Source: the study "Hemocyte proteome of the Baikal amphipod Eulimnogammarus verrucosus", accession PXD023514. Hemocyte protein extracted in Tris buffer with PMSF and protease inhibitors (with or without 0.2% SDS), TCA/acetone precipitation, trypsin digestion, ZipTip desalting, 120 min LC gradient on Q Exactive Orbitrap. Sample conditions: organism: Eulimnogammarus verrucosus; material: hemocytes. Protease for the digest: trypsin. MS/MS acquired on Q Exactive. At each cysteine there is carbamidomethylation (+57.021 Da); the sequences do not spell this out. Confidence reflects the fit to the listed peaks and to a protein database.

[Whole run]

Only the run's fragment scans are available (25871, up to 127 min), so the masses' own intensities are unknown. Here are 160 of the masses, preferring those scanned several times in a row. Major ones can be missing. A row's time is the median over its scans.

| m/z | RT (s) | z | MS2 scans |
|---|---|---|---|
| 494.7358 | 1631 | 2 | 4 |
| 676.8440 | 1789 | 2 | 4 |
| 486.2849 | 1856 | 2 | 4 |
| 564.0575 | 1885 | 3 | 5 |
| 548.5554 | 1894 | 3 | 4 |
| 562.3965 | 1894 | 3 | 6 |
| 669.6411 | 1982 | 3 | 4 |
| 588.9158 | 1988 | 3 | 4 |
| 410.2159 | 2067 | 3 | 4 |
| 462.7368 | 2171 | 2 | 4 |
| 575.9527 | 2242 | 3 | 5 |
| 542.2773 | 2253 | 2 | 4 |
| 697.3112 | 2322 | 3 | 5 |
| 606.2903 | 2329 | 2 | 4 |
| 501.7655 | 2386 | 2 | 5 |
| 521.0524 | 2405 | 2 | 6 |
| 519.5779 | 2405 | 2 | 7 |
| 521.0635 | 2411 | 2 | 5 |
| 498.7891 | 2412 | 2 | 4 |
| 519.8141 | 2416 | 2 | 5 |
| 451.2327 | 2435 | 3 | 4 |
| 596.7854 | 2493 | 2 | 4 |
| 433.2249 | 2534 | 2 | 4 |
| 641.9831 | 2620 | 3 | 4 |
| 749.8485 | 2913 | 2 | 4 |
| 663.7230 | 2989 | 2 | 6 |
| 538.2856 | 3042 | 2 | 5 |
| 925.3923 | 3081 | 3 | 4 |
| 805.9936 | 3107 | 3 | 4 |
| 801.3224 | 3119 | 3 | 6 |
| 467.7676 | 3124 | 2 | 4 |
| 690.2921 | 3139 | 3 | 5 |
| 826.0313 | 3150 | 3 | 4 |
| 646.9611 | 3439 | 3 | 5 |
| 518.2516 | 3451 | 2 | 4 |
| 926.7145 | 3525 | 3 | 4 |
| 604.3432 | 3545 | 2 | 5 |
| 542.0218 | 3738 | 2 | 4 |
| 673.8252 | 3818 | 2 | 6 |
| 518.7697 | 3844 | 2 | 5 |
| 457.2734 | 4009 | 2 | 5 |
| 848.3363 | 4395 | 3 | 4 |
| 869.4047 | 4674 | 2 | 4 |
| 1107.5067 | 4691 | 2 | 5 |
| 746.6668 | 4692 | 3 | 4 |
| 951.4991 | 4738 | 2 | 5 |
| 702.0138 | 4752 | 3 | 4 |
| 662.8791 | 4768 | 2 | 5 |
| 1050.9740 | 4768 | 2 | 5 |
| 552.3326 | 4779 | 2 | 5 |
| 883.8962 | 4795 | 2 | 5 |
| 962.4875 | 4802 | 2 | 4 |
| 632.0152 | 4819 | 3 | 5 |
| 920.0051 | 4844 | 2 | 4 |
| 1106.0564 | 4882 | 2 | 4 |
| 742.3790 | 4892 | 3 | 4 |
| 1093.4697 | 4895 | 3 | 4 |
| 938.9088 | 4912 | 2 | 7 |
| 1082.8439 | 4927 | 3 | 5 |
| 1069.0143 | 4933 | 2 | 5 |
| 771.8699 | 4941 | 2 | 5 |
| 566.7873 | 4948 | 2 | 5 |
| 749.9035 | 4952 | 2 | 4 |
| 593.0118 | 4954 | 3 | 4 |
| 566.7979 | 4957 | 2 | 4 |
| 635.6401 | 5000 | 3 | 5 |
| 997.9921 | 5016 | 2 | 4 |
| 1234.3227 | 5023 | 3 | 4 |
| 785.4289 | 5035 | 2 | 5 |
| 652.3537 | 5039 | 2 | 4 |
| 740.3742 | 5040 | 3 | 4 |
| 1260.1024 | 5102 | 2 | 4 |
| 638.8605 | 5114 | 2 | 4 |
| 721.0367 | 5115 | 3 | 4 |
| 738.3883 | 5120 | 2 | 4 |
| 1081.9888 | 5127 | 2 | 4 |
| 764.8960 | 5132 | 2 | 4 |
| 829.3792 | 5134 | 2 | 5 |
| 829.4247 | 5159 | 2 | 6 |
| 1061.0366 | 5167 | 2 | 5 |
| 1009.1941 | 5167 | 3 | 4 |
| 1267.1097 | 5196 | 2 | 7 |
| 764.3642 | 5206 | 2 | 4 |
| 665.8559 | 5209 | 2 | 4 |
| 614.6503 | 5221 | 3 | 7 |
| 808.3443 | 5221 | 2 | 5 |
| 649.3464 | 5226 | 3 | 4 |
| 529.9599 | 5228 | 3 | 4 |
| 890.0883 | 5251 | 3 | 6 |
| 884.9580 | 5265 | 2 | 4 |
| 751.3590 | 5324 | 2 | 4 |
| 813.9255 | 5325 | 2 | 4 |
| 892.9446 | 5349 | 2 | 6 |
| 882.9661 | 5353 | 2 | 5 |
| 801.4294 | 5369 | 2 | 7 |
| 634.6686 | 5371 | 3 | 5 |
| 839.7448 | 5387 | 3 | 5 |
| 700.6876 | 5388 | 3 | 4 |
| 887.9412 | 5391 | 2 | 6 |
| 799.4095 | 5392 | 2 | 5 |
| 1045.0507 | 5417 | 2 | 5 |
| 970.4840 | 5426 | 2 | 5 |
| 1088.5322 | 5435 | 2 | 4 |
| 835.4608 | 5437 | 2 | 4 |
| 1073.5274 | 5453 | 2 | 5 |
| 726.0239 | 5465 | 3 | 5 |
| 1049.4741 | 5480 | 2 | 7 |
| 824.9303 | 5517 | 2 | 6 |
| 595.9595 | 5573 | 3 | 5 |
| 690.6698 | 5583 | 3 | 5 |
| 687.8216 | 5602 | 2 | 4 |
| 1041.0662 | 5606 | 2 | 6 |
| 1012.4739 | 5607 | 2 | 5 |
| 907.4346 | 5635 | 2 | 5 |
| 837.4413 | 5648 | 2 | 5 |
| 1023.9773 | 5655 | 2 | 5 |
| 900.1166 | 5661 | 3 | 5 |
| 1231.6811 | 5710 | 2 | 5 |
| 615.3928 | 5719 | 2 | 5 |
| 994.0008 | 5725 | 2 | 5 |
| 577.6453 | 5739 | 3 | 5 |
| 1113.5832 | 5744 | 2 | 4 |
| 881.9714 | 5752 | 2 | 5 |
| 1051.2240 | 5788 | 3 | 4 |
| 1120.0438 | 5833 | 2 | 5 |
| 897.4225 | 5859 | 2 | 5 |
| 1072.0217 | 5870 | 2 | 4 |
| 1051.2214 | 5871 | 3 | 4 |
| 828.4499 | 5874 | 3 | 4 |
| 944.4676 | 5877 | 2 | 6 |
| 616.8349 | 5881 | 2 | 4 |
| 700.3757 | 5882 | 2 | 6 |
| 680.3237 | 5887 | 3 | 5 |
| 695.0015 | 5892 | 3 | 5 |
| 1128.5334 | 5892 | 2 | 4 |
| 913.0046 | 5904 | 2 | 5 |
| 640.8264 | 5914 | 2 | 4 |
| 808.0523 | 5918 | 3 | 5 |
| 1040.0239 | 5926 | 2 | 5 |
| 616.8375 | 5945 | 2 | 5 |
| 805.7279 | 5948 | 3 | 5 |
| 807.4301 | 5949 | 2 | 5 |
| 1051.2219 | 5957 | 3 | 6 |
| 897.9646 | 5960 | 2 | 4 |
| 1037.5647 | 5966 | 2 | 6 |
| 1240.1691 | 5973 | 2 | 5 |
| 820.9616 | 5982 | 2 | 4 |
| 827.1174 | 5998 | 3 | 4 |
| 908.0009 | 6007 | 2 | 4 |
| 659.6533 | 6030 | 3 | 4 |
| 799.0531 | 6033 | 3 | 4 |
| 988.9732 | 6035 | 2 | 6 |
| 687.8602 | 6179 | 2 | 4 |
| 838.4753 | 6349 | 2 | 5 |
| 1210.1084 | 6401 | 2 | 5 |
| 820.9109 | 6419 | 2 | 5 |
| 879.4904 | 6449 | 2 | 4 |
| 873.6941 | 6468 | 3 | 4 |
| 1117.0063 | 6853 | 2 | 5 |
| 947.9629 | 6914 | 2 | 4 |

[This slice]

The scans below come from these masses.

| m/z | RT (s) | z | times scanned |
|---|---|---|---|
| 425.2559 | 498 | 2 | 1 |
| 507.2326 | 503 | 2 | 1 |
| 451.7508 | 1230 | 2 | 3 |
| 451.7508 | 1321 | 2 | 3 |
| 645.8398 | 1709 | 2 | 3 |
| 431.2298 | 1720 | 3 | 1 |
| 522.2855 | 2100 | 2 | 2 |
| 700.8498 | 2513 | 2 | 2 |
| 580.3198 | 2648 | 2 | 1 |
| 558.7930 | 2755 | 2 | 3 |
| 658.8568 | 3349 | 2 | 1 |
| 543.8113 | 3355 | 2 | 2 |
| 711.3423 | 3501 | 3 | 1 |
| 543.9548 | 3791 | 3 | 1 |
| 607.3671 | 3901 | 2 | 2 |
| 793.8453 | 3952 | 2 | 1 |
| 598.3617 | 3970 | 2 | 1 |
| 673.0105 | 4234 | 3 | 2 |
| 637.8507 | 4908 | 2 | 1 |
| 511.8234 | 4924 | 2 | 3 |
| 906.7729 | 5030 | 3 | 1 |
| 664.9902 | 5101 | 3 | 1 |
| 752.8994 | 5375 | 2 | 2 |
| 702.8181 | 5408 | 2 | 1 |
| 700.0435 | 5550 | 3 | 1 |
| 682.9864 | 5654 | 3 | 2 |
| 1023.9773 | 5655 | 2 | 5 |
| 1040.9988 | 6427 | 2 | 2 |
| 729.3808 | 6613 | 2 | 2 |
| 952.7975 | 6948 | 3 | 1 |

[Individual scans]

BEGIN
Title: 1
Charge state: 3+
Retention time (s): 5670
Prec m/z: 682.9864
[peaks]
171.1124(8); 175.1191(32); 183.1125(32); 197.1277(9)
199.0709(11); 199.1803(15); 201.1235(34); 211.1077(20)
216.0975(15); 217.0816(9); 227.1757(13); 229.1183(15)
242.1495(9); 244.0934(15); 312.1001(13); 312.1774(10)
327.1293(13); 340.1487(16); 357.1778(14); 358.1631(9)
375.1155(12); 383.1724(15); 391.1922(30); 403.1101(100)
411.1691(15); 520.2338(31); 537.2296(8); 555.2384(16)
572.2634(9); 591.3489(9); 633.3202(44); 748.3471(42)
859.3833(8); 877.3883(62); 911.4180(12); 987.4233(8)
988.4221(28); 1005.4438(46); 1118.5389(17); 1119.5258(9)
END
Fragment assignments: [(175.12, "y1"), (391.19, "y3"), (520.23, "y4"), (633.32, "y5"), (748.35, "y6"), (877.39, "y7"), (1005.44, "y8"), (1118.54, "y9"), (229.12, "b2"), (358.16, "b3"), (859.38, "y7-H2O"), (987.42, "y8-H2O"), (988.42, "y8-NH3"), (211.11, "b2-H2O"), (340.15, "b3-H2O"), (555.24, "b5-H2O"), (911.42, "b8-H2O"), (201.12, "a2"), (199.07, "internal ES-H2O"), (216.10, "internal SQ"), (217.08, "internal ES"), (242.15, "internal QL"), (244.09, "internal NE"), (357.18, "internal LNE")]
Ranking:
- EVESQLNELQEDLESER [99%]

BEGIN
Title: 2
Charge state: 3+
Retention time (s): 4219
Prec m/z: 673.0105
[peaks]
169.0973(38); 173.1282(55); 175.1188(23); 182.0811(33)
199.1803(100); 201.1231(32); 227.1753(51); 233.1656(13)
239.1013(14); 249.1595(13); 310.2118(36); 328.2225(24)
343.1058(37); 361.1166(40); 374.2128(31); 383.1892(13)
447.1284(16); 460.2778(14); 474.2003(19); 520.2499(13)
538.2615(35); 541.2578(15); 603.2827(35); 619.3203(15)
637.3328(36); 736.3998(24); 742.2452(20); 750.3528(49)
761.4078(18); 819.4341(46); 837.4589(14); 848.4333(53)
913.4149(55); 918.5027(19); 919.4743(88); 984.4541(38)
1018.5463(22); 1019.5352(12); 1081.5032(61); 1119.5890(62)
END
Fragment assignments: [(175.12, "y1"), (374.21, "y3"), (603.28, "y5"), (750.35, "y6"), (913.41, "y7"), (984.45, "y8"), (1081.50, "y9"), (541.26, "y9^2+"), (538.26, "b5"), (637.33, "b6"), (736.40, "b7"), (520.25, "b5-H2O"), (619.32, "b6-H2O"), (819.43, "b8-H2O"), (918.50, "b9-H2O"), (201.12, "a2"), (169.10, "internal PA")]
Ranking:
- EVTHAVVTVPAYFNDAQR [99%]

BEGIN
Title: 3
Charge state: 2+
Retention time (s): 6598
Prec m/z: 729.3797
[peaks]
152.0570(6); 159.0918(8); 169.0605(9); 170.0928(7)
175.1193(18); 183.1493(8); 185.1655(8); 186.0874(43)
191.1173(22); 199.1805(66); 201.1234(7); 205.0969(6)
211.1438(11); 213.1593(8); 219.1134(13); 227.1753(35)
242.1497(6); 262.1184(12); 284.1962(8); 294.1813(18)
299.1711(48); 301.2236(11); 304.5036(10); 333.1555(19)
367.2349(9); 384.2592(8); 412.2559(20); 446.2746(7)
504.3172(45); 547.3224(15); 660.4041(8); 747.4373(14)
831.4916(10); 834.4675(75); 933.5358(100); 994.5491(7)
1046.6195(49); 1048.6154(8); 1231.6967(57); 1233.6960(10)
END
Fragment assignments: [(294.18, "y2"), (504.32, "y4"), (831.49, "y7"), (994.55, "y8"), (219.11, "b2"), (333.16, "b3"), (191.12, "a2")]
Ranking:
- AFNMYVLDPIFK [99%]

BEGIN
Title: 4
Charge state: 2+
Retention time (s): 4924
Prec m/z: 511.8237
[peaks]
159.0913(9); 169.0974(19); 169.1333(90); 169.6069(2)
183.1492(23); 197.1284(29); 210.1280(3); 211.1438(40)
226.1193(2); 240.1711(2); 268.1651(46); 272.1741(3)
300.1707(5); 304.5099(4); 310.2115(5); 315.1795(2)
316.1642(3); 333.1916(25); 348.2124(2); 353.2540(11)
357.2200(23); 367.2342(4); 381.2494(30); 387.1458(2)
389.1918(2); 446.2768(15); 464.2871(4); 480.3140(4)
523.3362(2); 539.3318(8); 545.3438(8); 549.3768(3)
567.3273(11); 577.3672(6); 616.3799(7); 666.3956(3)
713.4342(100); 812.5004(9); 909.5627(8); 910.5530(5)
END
Fragment assignments: [(333.19, "y2"), (446.28, "y3"), (545.34, "y4"), (616.38, "y5"), (713.43, "y6"), (357.22, "y6^2+"), (812.50, "y7"), (909.56, "y8"), (211.14, "b2"), (310.21, "b3"), (577.37, "b6"), (315.18, "y2-H2O"), (316.16, "y2-NH3"), (183.15, "a2"), (549.38, "a6"), (169.10, "internal PA"), (169.13, "internal PV-CO"), (197.13, "internal PV"), (268.17, "internal VPA"), (272.17, "internal LW-CO"), (300.17, "internal LW"), (367.23, "internal VPAV"), (381.25, "internal PAVL"), (464.29, "internal PVPAV"), (567.33, "internal PAVLW"), (159.09, "imm W")]
Ranking:
- IPVPAVLWK [99%]

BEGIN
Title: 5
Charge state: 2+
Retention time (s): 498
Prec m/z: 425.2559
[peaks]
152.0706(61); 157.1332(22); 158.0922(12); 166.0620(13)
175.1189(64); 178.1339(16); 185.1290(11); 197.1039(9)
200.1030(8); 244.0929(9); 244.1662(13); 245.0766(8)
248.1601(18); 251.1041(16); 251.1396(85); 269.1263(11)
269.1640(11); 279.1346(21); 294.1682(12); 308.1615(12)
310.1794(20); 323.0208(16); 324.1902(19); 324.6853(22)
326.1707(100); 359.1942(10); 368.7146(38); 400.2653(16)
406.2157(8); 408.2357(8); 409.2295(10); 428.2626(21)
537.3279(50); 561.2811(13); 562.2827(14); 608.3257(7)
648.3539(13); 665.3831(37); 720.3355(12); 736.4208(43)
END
Fragment assignments: [(244.17, "y2"), (400.27, "y3"), (537.33, "y4"), (269.16, "y4^2+"), (665.38, "y5"), (736.42, "y6"), (368.71, "y6^2+"), (185.13, "b2"), (648.35, "y5-NH3"), (324.69, "y5-NH3^2+"), (157.13, "a2")]
Ranking:
- IAQHRPK [90%]

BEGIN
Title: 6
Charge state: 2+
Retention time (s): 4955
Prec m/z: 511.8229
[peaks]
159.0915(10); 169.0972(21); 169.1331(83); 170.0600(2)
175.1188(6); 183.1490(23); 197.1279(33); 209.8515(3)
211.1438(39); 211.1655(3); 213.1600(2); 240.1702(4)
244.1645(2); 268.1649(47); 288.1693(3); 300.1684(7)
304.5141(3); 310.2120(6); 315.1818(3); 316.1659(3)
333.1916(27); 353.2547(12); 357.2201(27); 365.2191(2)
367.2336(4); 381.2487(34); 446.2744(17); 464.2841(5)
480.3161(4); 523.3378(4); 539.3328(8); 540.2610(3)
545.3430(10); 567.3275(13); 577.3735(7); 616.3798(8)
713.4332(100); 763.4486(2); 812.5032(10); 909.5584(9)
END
Same precursor as scan 4. Recurring here: that scan's y2, y3, y4, y5, y6, y6^2+, y7 and y8.
Fragment assignments: [(333.19, "y2"), (446.27, "y3"), (545.34, "y4"), (616.38, "y5"), (713.43, "y6"), (357.22, "y6^2+"), (812.50, "y7"), (909.56, "y8"), (211.14, "b2"), (310.21, "b3"), (577.37, "b6"), (315.18, "y2-H2O"), (316.17, "y2-NH3"), (183.15, "a2"), (169.10, "internal PA"), (169.13, "internal PV-CO"), (197.13, "internal PV"), (213.16, "internal VL"), (268.16, "internal VPA"), (300.17, "internal LW"), (365.22, "internal PVPA"), (367.23, "internal VPAV"), (381.25, "internal PAVL"), (464.28, "internal PVPAV"), (567.33, "internal PAVLW"), (159.09, "imm W")]
Ranking:
- IPVPAVLWK [99%]

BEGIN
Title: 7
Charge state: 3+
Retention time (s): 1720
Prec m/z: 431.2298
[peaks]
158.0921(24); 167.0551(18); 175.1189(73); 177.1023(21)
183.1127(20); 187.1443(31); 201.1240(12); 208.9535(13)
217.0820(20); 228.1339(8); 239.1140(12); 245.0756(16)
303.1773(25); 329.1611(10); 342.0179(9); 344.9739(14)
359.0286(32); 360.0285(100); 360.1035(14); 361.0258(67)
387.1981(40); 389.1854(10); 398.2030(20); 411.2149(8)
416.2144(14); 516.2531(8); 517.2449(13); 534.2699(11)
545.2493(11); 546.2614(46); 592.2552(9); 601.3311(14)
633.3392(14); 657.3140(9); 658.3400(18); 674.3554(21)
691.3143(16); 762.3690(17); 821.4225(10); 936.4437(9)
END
Fragment assignments: [(534.27, "y4"), (633.34, "y5"), (416.21, "b4"), (658.34, "b6"), (389.19, "y3-NH3"), (517.24, "y4-NH3"), (183.11, "b2-NH3"), (398.20, "b4-H2O")]
Ranking:
- KADTIEVQQMK at M+1 [90%]

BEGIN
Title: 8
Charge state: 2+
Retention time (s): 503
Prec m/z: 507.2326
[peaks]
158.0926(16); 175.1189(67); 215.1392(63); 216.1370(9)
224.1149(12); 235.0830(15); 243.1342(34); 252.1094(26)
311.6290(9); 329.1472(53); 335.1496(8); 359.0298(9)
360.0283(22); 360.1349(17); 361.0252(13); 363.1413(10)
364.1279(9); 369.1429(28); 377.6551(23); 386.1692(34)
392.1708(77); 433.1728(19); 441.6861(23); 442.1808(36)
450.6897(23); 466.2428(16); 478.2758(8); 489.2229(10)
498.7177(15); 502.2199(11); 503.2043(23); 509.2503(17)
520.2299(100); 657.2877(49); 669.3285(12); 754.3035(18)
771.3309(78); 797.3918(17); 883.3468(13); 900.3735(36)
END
Fragment assignments: [(175.12, "y1"), (335.15, "y2"), (392.17, "y3"), (520.23, "y4"), (657.29, "y5"), (329.15, "y5^2+"), (771.33, "y6"), (386.17, "y6^2+"), (900.37, "y7"), (450.69, "y7^2+"), (243.13, "b2"), (158.09, "y1-NH3"), (502.22, "y4-H2O"), (503.20, "y4-NH3"), (754.30, "y6-NH3"), (377.66, "y6-NH3^2+"), (883.35, "y7-NH3"), (441.69, "y7-H2O^2+"), (442.18, "y7-NH3^2+"), (215.14, "a2"), (498.72, "prec-NH3^2+"), (224.11, "internal NH-CO"), (252.11, "internal NH")]
Ranking:
- IENHQGCR [99%]

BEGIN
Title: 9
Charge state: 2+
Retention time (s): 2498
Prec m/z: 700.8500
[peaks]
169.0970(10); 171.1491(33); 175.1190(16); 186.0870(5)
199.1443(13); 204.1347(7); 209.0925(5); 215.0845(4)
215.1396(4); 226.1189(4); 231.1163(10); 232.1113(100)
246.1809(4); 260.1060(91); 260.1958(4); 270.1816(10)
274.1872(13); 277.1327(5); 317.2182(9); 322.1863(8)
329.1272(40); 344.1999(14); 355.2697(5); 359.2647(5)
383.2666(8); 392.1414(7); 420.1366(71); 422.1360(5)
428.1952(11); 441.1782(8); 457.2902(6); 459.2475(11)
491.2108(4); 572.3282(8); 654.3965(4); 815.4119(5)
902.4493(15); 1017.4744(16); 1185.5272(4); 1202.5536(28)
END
Fragment assignments: [(175.12, "y1"), (322.19, "y2"), (459.25, "y3"), (572.33, "y4"), (815.41, "y6"), (902.45, "y7"), (1017.47, "y8"), (1202.55, "y10"), (199.14, "b2"), (1185.53, "y10-NH3"), (171.15, "a2")]
Ranking:
- VVGQDSNEIHFR [99%]

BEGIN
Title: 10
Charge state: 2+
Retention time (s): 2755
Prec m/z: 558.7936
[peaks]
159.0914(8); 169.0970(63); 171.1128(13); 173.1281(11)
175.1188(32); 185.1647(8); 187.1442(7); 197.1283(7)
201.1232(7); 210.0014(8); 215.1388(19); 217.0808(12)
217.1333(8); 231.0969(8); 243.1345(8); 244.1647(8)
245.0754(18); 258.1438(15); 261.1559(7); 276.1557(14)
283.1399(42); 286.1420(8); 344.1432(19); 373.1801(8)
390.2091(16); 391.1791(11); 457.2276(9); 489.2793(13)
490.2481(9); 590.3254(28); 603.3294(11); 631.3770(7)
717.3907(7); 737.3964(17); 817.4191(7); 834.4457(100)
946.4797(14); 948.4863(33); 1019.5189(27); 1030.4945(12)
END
Fragment assignments: [(276.16, "y2"), (391.18, "y3"), (490.25, "y4"), (603.33, "y5"), (946.48, "y8"), (171.11, "b2"), (286.14, "b3"), (258.14, "a3")]
Ranking:
- AVDEVLVDEK [90%]

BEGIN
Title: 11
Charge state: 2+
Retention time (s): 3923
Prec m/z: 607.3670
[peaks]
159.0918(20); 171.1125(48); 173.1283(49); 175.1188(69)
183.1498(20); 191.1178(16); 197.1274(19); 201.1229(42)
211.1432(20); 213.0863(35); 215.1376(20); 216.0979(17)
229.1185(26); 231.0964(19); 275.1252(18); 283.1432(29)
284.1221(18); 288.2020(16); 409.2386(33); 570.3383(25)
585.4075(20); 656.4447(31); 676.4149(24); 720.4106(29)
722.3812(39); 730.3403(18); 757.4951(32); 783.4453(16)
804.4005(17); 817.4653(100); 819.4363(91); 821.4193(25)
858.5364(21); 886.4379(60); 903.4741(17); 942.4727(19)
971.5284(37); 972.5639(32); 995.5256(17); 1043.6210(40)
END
Fragment assignments: [(175.12, "y1"), (288.20, "y2"), (585.41, "y5"), (656.44, "y6"), (757.50, "y7"), (858.54, "y8"), (1043.62, "y10"), (171.11, "b2")]
Ranking:
- AVANTTAALILR [99%]

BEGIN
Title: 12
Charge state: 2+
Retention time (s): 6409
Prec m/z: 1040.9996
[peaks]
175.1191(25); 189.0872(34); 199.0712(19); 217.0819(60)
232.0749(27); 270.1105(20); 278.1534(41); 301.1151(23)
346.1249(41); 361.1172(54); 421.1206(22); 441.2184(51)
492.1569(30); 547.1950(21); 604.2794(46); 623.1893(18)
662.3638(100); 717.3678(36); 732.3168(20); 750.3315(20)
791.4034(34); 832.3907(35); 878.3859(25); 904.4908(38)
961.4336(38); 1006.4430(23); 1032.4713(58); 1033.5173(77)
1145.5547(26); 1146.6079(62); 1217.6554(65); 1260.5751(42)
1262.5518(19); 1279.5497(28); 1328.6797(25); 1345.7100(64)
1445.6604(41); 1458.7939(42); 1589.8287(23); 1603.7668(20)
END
Fragment assignments: [(175.12, "y1"), (662.36, "y5"), (791.40, "y6"), (904.49, "y7"), (1033.52, "y8"), (1146.61, "y9"), (1217.66, "y10"), (1345.71, "y11"), (1458.79, "y12"), (1589.83, "y13"), (232.07, "b2"), (361.12, "b3"), (492.16, "b4"), (623.19, "b5"), (1328.68, "y11-NH3"), (1032.47, "prec-NH3^2+"), (421.12, "internal CEM")]
Ranking:
- ACEMMIQAIELEPNLYR [99%]

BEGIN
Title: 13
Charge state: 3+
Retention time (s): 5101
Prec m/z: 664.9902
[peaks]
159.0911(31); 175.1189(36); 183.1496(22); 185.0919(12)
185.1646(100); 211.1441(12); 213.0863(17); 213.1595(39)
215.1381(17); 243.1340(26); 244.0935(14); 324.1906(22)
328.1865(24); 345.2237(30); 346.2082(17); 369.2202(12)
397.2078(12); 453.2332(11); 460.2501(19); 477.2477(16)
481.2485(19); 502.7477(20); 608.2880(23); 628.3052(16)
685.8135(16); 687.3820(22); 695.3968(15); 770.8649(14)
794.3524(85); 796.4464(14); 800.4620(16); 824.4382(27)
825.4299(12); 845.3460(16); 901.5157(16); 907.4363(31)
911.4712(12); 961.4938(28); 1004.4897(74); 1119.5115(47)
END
Fragment assignments: [(175.12, "y1"), (695.40, "y6"), (824.44, "y7"), (961.49, "y8"), (481.25, "y8^2+"), (628.31, "y10^2+"), (685.81, "y11^2+"), (770.86, "y13^2+"), (324.19, "b3"), (453.23, "b4")]
Ranking:
- [-17.0265]-QVLEAVDYMHEQGVVHR [99%]

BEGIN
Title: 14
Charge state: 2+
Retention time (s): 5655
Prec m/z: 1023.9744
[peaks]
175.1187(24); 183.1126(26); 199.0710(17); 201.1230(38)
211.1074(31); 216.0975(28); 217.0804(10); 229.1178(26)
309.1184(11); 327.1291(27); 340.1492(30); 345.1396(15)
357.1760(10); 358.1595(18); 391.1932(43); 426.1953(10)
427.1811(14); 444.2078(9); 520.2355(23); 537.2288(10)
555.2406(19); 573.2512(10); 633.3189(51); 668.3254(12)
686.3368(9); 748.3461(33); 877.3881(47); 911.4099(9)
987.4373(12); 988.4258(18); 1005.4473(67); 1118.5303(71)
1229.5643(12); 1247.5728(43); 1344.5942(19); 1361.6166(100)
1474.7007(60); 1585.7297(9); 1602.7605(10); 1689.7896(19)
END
The same neutral mass as scan 1, in a different charge state and at about the same time. The peaks in common include that scan's y1, y3, y4, y5, y6, y7, y8 and y9.
Fragment assignments: [(175.12, "y1"), (391.19, "y3"), (520.24, "y4"), (633.32, "y5"), (748.35, "y6"), (877.39, "y7"), (1005.45, "y8"), (1118.53, "y9"), (1247.57, "y10"), (1361.62, "y11"), (1474.70, "y12"), (1602.76, "y13"), (1689.79, "y14"), (229.12, "b2"), (358.16, "b3"), (573.25, "b5"), (686.34, "b6"), (987.44, "y8-H2O"), (988.43, "y8-NH3"), (1229.56, "y10-H2O"), (1344.59, "y11-NH3"), (1585.73, "y13-NH3"), (211.11, "b2-H2O"), (340.15, "b3-H2O"), (427.18, "b4-H2O"), (555.24, "b5-H2O"), (668.33, "b6-H2O"), (911.41, "b8-H2O"), (201.12, "a2"), (199.07, "internal ES-H2O"), (216.10, "internal SQ"), (217.08, "internal ES"), (327.13, "internal ESQ-H2O"), (345.14, "internal ESQ"), (357.18, "internal LNE"), (444.21, "internal VESQ")]
Ranking:
- EVESQLNELQEDLESER [99%]

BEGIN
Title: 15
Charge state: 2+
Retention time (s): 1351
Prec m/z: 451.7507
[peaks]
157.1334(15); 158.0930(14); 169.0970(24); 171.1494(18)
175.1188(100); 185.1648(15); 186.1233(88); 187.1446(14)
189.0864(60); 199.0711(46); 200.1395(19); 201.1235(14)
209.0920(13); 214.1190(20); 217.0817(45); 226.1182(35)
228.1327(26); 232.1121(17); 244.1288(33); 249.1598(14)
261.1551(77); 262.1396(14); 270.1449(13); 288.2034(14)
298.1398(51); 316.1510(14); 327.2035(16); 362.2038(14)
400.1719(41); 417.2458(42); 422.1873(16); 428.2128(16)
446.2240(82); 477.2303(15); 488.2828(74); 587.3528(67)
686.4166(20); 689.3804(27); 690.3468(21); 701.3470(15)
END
Fragment assignments: [(261.16, "y2"), (488.28, "y4"), (587.35, "y5"), (686.42, "y6"), (217.08, "b2"), (316.15, "b3"), (244.13, "y2-NH3"), (199.07, "b2-H2O"), (298.14, "b3-H2O"), (189.09, "a2"), (327.20, "internal VVQ")]
Ranking:
- ESVVQVNK [70%]

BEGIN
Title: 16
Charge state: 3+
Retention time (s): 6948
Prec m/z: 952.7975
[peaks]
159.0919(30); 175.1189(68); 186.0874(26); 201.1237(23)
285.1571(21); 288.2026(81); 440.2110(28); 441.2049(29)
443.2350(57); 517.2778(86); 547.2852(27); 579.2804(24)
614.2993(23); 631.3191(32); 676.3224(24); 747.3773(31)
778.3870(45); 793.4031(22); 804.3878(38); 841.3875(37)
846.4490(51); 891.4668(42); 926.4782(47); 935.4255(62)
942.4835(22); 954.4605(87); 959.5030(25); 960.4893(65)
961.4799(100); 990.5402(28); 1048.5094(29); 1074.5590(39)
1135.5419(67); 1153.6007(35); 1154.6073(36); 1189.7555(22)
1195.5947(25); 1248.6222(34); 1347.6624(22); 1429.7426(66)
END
Fragment assignments: [(175.12, "y1"), (288.20, "y2"), (547.29, "y5"), (676.32, "y6"), (804.39, "y7"), (935.43, "y8"), (1048.51, "y9"), (1135.54, "y10"), (1248.62, "y11"), (747.38, "b6"), (846.45, "b7"), (961.48, "b8"), (1074.56, "b9"), (1347.66, "b12"), (201.12, "internal IS")]
Ranking:
- RADYQLVDISADNFLSLMQESGDLR [99%]

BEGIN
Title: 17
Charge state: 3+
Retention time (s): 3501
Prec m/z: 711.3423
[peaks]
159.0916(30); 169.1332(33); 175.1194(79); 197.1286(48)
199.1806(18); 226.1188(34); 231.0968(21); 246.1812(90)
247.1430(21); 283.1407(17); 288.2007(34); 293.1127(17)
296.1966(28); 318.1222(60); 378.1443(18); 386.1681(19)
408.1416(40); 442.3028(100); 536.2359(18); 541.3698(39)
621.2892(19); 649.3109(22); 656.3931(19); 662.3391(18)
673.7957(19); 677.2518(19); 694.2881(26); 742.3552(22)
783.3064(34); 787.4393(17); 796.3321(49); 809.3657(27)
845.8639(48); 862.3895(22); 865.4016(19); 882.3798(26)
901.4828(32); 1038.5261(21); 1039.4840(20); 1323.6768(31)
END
Fragment assignments: [(246.18, "y2"), (442.30, "y4"), (541.37, "y5"), (656.39, "y6"), (787.44, "y7"), (901.48, "y8"), (1323.68, "y12"), (662.34, "y12^2+"), (742.36, "y13^2+"), (536.24, "b4"), (796.33, "b13^2+"), (845.86, "b14^2+"), (169.13, "internal VP-CO"), (197.13, "internal VP"), (293.11, "internal YE"), (296.20, "internal VPV"), (408.14, "internal YED")]
Ranking:
- KYEDICPSTHNMDVPVVK [99%]

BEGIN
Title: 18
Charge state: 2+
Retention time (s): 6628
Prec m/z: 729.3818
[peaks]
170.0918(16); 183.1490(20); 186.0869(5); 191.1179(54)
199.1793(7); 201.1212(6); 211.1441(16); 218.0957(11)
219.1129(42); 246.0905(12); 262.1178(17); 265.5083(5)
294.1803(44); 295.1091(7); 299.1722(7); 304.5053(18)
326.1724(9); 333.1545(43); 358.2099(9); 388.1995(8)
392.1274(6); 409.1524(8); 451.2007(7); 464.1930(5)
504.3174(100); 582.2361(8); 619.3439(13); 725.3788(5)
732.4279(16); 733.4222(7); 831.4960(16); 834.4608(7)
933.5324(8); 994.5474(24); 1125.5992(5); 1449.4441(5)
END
The same precursor as scan 3. Recurring here: that scan's b2, b3, y2, y4 and y7.
Fragment assignments: [(294.18, "y2"), (504.32, "y4"), (619.34, "y5"), (732.43, "y6"), (831.50, "y7"), (1125.60, "y9"), (219.11, "b2"), (333.15, "b3"), (464.19, "b4"), (191.12, "a2"), (183.15, "internal PI-CO"), (211.14, "internal PI"), (218.10, "internal NM-CO"), (246.09, "internal NM"), (262.12, "internal FN"), (295.11, "internal MY"), (326.17, "internal LDP"), (358.21, "internal PIF"), (409.15, "internal NMY")]
Ranking:
- AFNMYVLDPIFK [99%]

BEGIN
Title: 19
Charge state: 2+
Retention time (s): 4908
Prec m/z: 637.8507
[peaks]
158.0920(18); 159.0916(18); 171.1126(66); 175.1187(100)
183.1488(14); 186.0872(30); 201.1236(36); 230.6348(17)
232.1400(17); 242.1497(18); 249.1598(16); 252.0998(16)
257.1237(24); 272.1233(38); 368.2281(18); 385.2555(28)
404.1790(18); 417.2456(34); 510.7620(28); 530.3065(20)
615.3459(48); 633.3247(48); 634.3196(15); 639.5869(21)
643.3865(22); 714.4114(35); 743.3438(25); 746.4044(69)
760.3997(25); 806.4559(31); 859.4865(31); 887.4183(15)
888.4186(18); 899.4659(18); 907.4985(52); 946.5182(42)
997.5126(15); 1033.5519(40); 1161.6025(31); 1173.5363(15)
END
Fragment assignments: [(175.12, "y1"), (417.25, "y3"), (633.32, "y5"), (746.40, "y6"), (859.49, "y7"), (946.52, "y8"), (1033.55, "y9"), (1161.60, "y11"), (171.11, "b2"), (242.15, "b3"), (158.09, "y1-NH3"), (201.12, "internal SL")]
Ranking:
- LGASSLLTDIER [99%]

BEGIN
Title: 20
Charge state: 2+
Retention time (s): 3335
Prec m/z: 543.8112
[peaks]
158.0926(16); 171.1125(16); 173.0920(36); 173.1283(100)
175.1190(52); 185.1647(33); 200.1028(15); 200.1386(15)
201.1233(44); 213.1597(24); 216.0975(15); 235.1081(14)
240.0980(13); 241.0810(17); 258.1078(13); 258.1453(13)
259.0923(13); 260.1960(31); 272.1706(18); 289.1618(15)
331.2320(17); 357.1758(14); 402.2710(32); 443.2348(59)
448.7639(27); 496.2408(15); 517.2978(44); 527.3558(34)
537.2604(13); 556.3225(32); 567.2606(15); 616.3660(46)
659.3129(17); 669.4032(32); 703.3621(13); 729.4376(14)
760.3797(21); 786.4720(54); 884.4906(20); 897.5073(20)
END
Fragment assignments: [(260.20, "y2"), (331.23, "y3"), (402.27, "y4"), (517.30, "y5"), (616.37, "y6"), (786.47, "y8"), (173.09, "b2"), (897.51, "y9-NH3"), (448.76, "y9-H2O^2+"), (258.11, "internal DAA"), (357.18, "internal VDAA")]
Ranking:
- TAQGIVDAALK [99%]

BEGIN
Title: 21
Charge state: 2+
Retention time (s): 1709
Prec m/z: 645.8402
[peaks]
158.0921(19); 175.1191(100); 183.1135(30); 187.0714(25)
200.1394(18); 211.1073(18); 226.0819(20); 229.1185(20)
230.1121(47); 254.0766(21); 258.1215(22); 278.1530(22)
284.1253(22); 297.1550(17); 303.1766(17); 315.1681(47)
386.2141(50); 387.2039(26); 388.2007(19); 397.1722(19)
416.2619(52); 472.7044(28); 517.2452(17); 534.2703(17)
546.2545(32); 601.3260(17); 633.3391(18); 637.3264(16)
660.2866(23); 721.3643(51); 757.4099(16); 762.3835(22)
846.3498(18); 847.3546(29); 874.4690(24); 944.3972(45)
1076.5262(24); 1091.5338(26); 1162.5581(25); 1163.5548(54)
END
Fragment assignments: [(278.15, "y2"), (534.27, "y4"), (633.34, "y5"), (762.38, "y6"), (1091.53, "y9"), (200.14, "b2"), (315.17, "b3"), (757.41, "b7"), (388.20, "y3-H2O"), (517.25, "y4-NH3"), (183.11, "b2-NH3"), (297.16, "b3-H2O"), (637.33, "prec-NH3^2+")]
Ranking:
- KADTIEVQQMK [99%]

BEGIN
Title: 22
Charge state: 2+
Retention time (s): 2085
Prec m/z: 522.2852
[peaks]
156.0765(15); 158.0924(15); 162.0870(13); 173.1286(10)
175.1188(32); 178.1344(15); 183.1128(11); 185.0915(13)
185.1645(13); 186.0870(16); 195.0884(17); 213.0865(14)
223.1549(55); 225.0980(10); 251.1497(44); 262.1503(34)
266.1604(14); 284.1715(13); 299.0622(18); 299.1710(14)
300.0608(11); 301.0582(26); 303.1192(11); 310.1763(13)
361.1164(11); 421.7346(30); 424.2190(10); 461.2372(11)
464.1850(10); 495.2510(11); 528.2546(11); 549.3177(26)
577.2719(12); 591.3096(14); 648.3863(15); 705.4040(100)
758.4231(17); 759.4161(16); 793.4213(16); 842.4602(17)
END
Fragment assignments: [(310.18, "y2"), (424.22, "y3"), (495.25, "y4"), (793.42, "y7"), (251.15, "b2"), (549.32, "b5"), (591.31, "y5-NH3"), (223.15, "a2"), (299.17, "internal LAN")]
Ranking:
- HLANLANYK [98%]

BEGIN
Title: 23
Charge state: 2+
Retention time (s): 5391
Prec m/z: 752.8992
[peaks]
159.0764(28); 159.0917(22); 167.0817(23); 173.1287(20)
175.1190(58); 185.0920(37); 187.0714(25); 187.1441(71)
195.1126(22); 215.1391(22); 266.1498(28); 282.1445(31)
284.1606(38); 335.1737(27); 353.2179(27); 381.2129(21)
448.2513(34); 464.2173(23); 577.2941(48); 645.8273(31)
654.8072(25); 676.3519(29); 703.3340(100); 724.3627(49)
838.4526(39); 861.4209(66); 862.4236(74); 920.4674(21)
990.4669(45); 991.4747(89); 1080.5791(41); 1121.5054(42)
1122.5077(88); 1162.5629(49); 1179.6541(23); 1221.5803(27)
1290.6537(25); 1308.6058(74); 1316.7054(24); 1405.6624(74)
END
Fragment assignments: [(335.17, "y3"), (464.22, "y4"), (577.29, "y5"), (1162.56, "y10"), (1290.65, "y11"), (645.83, "y11^2+"), (215.14, "b2"), (187.14, "a2")]
Ranking:
- TLKDELEVIEGMK [90%]

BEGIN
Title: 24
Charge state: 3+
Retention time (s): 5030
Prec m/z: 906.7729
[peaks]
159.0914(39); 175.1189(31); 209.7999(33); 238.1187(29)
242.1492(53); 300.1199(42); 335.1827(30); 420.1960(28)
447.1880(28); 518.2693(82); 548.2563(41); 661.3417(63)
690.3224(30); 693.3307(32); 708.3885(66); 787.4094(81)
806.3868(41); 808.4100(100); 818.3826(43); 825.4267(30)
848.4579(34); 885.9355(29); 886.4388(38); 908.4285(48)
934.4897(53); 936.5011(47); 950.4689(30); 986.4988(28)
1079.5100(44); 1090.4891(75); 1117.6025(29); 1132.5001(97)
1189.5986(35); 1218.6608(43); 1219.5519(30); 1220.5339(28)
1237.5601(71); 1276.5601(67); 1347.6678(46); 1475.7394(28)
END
Fragment assignments: [(518.27, "y4"), (690.32, "y6"), (818.38, "y8"), (1090.49, "y11"), (1237.56, "y12"), (420.20, "b5"), (548.26, "b6"), (661.34, "b7"), (808.41, "b8"), (936.50, "b9"), (1219.55, "y12-H2O"), (1220.53, "y12-NH3"), (300.12, "internal PDS"), (447.19, "internal PDSF"), (159.09, "imm W")]
Ranking:
- AGPHGQLFKPDSFVFGQSGAGN[+0.9840]NWAK [85%]

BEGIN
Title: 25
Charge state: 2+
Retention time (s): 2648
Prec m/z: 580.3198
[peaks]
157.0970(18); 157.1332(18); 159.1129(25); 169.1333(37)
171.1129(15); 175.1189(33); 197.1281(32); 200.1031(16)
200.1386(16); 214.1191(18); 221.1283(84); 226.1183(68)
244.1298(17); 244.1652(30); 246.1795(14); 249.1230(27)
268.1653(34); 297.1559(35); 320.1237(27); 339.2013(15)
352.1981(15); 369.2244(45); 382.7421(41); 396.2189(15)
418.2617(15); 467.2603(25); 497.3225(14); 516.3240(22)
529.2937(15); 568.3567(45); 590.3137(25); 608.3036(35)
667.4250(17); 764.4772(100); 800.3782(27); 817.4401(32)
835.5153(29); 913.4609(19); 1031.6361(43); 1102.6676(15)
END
Fragment assignments: [(244.17, "y2"), (590.31, "y6"), (352.20, "y7^2+"), (817.44, "y8"), (157.10, "b2"), (244.13, "b3"), (226.12, "b3-H2O")]
Ranking:
- GVSVNISSATPK [99%]

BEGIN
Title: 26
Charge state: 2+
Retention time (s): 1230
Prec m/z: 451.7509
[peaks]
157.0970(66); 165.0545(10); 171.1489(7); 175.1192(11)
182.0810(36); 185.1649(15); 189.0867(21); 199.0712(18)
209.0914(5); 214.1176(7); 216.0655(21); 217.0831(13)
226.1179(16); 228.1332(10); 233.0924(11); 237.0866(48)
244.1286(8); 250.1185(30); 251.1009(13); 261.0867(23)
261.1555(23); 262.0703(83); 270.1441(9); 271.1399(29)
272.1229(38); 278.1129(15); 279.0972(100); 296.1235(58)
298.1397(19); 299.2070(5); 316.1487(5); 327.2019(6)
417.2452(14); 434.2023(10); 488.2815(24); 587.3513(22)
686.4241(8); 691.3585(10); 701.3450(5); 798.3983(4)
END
Fragment assignments: [(261.16, "y2"), (488.28, "y4"), (587.35, "y5"), (686.42, "y6"), (217.08, "b2"), (316.15, "b3"), (244.13, "y2-NH3"), (199.07, "b2-H2O"), (298.14, "b3-H2O"), (189.09, "a2")]
Ranking:
- ESVVQVNK [70%]

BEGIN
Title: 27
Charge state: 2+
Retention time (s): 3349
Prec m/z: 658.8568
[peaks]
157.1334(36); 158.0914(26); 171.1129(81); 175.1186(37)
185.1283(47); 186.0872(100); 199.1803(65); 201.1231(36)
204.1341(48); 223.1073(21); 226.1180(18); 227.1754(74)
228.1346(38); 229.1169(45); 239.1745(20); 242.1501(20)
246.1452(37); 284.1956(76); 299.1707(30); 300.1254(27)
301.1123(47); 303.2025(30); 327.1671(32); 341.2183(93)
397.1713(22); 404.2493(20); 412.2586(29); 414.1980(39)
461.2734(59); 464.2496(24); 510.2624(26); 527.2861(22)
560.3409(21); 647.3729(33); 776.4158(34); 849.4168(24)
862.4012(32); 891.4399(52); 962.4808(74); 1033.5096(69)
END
Fragment assignments: [(204.13, "y2"), (303.20, "y3"), (404.25, "y4"), (461.27, "y5"), (560.34, "y6"), (647.37, "y7"), (776.42, "y8"), (891.44, "y9"), (962.48, "y10"), (1033.51, "y11"), (171.11, "b2"), (284.20, "b3")]
Ranking:
- GILAADESVGTVGK [99%]

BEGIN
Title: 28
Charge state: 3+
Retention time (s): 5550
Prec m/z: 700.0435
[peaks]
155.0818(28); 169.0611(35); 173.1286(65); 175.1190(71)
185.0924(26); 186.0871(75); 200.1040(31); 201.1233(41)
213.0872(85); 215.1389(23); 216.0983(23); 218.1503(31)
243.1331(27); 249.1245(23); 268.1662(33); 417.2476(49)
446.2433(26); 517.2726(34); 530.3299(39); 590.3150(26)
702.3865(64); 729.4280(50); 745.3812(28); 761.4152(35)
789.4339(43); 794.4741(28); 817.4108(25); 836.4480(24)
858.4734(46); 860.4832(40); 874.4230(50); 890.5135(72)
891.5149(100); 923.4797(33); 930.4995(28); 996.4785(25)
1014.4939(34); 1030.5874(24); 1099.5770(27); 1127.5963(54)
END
Fragment assignments: [(218.15, "y2"), (417.25, "y4"), (530.33, "y5"), (729.43, "y7"), (858.47, "y8"), (186.09, "b2"), (1014.49, "b9"), (201.12, "y2-NH3"), (169.06, "b2-NH3"), (996.48, "b9-H2O")]
Ranking:
- ANLEDDRLSILEAQLAQAK [90%]

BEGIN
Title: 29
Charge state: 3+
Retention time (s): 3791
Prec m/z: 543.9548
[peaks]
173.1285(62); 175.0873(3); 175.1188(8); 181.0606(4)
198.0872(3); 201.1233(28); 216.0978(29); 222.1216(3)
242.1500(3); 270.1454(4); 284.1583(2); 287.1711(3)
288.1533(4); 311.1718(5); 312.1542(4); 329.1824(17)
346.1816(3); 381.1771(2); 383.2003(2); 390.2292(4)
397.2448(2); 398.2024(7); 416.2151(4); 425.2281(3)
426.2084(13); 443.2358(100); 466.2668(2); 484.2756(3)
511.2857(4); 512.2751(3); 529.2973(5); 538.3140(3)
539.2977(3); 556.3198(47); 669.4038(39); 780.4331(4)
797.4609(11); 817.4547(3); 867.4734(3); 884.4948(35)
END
Fragment assignments: [(175.12, "y1"), (346.18, "y4")]
Ranking:
- LLFVLPEAGGGGGDGGGR at M+1 [25%]

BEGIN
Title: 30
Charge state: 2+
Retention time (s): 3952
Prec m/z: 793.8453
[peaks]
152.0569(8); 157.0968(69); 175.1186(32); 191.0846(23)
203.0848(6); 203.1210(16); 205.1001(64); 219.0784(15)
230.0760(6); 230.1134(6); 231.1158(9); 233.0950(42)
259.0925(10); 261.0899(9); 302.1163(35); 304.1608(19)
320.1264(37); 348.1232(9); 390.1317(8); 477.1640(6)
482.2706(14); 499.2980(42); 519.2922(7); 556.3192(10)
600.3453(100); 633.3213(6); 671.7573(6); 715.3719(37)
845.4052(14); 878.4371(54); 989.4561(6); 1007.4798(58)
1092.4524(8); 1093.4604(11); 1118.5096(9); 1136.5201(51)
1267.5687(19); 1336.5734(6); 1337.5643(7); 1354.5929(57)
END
Fragment assignments: [(175.12, "y1"), (499.30, "y4"), (600.35, "y5"), (715.37, "y6"), (878.44, "y7"), (1007.48, "y8"), (1136.52, "y9"), (1267.57, "y10"), (1354.59, "y11"), (233.10, "b2"), (320.13, "b3"), (482.27, "y4-NH3"), (1118.51, "y9-H2O"), (1336.57, "y11-H2O"), (1337.56, "y11-NH3"), (302.12, "b3-H2O"), (205.10, "a2"), (191.08, "internal MS-CO"), (219.08, "internal MS"), (259.09, "internal EE"), (261.09, "internal ME"), (348.12, "internal SME"), (390.13, "internal MEE"), (477.16, "internal SMEE")]
Ranking:
- TMSMEEYDTPNLR [99%]

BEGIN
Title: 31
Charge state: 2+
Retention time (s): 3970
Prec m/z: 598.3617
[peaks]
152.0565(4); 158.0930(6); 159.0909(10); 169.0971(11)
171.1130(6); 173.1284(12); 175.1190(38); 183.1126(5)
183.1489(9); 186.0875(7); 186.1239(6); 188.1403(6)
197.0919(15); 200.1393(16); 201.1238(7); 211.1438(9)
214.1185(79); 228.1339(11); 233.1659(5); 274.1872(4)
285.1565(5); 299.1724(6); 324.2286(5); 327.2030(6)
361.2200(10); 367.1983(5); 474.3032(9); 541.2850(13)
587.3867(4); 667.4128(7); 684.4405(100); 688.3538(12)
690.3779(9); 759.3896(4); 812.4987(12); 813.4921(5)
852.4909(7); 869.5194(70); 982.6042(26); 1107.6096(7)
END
Fragment assignments: [(175.12, "y1"), (274.19, "y2"), (361.22, "y3"), (474.30, "y4"), (587.39, "y5"), (684.44, "y6"), (812.50, "y7"), (869.52, "y8"), (982.60, "y9"), (214.12, "b2"), (327.20, "b3"), (158.09, "y1-NH3"), (667.41, "y6-NH3"), (852.49, "y8-NH3"), (197.09, "b2-NH3"), (367.20, "b4-NH3"), (186.12, "a2"), (171.11, "internal IG"), (173.13, "internal IS-CO"), (183.11, "internal IS-H2O"), (183.15, "internal PI-CO"), (186.09, "internal GQ"), (200.14, "internal NI-CO"), (201.12, "internal IS"), (211.14, "internal PI"), (228.13, "internal NI"), (285.16, "internal NIG"), (299.17, "internal IGQ"), (324.23, "internal PII")]
Ranking:
- VNIGQPIISVR [99%]

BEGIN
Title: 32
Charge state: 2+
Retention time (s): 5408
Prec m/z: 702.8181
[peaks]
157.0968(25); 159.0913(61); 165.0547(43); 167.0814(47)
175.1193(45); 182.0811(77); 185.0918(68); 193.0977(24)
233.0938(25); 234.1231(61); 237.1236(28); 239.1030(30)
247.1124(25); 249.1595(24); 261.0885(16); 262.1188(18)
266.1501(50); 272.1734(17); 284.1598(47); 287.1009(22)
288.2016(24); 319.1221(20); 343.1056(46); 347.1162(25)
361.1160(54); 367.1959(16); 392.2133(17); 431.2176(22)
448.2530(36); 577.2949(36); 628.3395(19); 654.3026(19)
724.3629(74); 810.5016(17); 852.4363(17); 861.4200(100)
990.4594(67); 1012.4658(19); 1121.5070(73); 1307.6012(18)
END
Fragment assignments: [(392.21, "y4"), (852.44, "y8"), (1012.47, "y9"), (262.12, "b2"), (234.12, "a2")]
Ranking:
- NFMCAFLESSAK [90%]

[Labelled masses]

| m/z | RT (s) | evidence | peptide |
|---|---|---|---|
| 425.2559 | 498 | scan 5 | IAQHRPK |
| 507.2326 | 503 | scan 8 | IENHQGCR |
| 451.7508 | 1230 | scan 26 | ESVVQVNK (uncertain) |
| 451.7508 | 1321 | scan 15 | ESVVQVNK (uncertain) |
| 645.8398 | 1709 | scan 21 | KADTIEVQQMK |
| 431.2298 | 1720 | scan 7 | KADTIEVQQMK at M+1 |
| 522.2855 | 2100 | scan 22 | HLANLANYK |
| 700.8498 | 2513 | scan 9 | VVGQDSNEIHFR |
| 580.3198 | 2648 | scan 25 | GVSVNISSATPK |
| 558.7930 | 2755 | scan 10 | AVDEVLVDEK |
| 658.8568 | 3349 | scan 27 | GILAADESVGTVGK |
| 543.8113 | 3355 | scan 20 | TAQGIVDAALK |
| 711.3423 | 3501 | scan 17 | KYEDICPSTHNMDVPVVK |
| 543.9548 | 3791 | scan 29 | LLFVLPEAGGGGGDGGGR at M+1 (only a guess) |
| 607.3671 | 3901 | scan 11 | AVANTTAALILR |
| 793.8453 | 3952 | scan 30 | TMSMEEYDTPNLR |
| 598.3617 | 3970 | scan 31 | VNIGQPIISVR |
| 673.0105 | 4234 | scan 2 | EVTHAVVTVPAYFNDAQR |
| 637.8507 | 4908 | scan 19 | LGASSLLTDIER |
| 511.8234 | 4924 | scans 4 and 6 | IPVPAVLWK |
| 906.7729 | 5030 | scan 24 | AGPHGQLFKPDSFVFGQSGAGN[+0.9840]NWAK |
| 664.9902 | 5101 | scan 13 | [-17.0265]-QVLEAVDYMHEQGVVHR |
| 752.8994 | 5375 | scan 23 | TLKDELEVIEGMK |
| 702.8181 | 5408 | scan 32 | NFMCAFLESSAK |
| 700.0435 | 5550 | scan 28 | ANLEDDRLSILEAQLAQAK |
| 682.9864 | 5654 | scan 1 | EVESQLNELQEDLESER |
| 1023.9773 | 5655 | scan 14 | EVESQLNELQEDLESER |
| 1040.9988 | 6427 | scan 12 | ACEMMIQAIELEPNLYR |
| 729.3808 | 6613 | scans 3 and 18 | AFNMYVLDPIFK |
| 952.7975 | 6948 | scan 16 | RADYQLVDISADNFLSLMQESGDLR |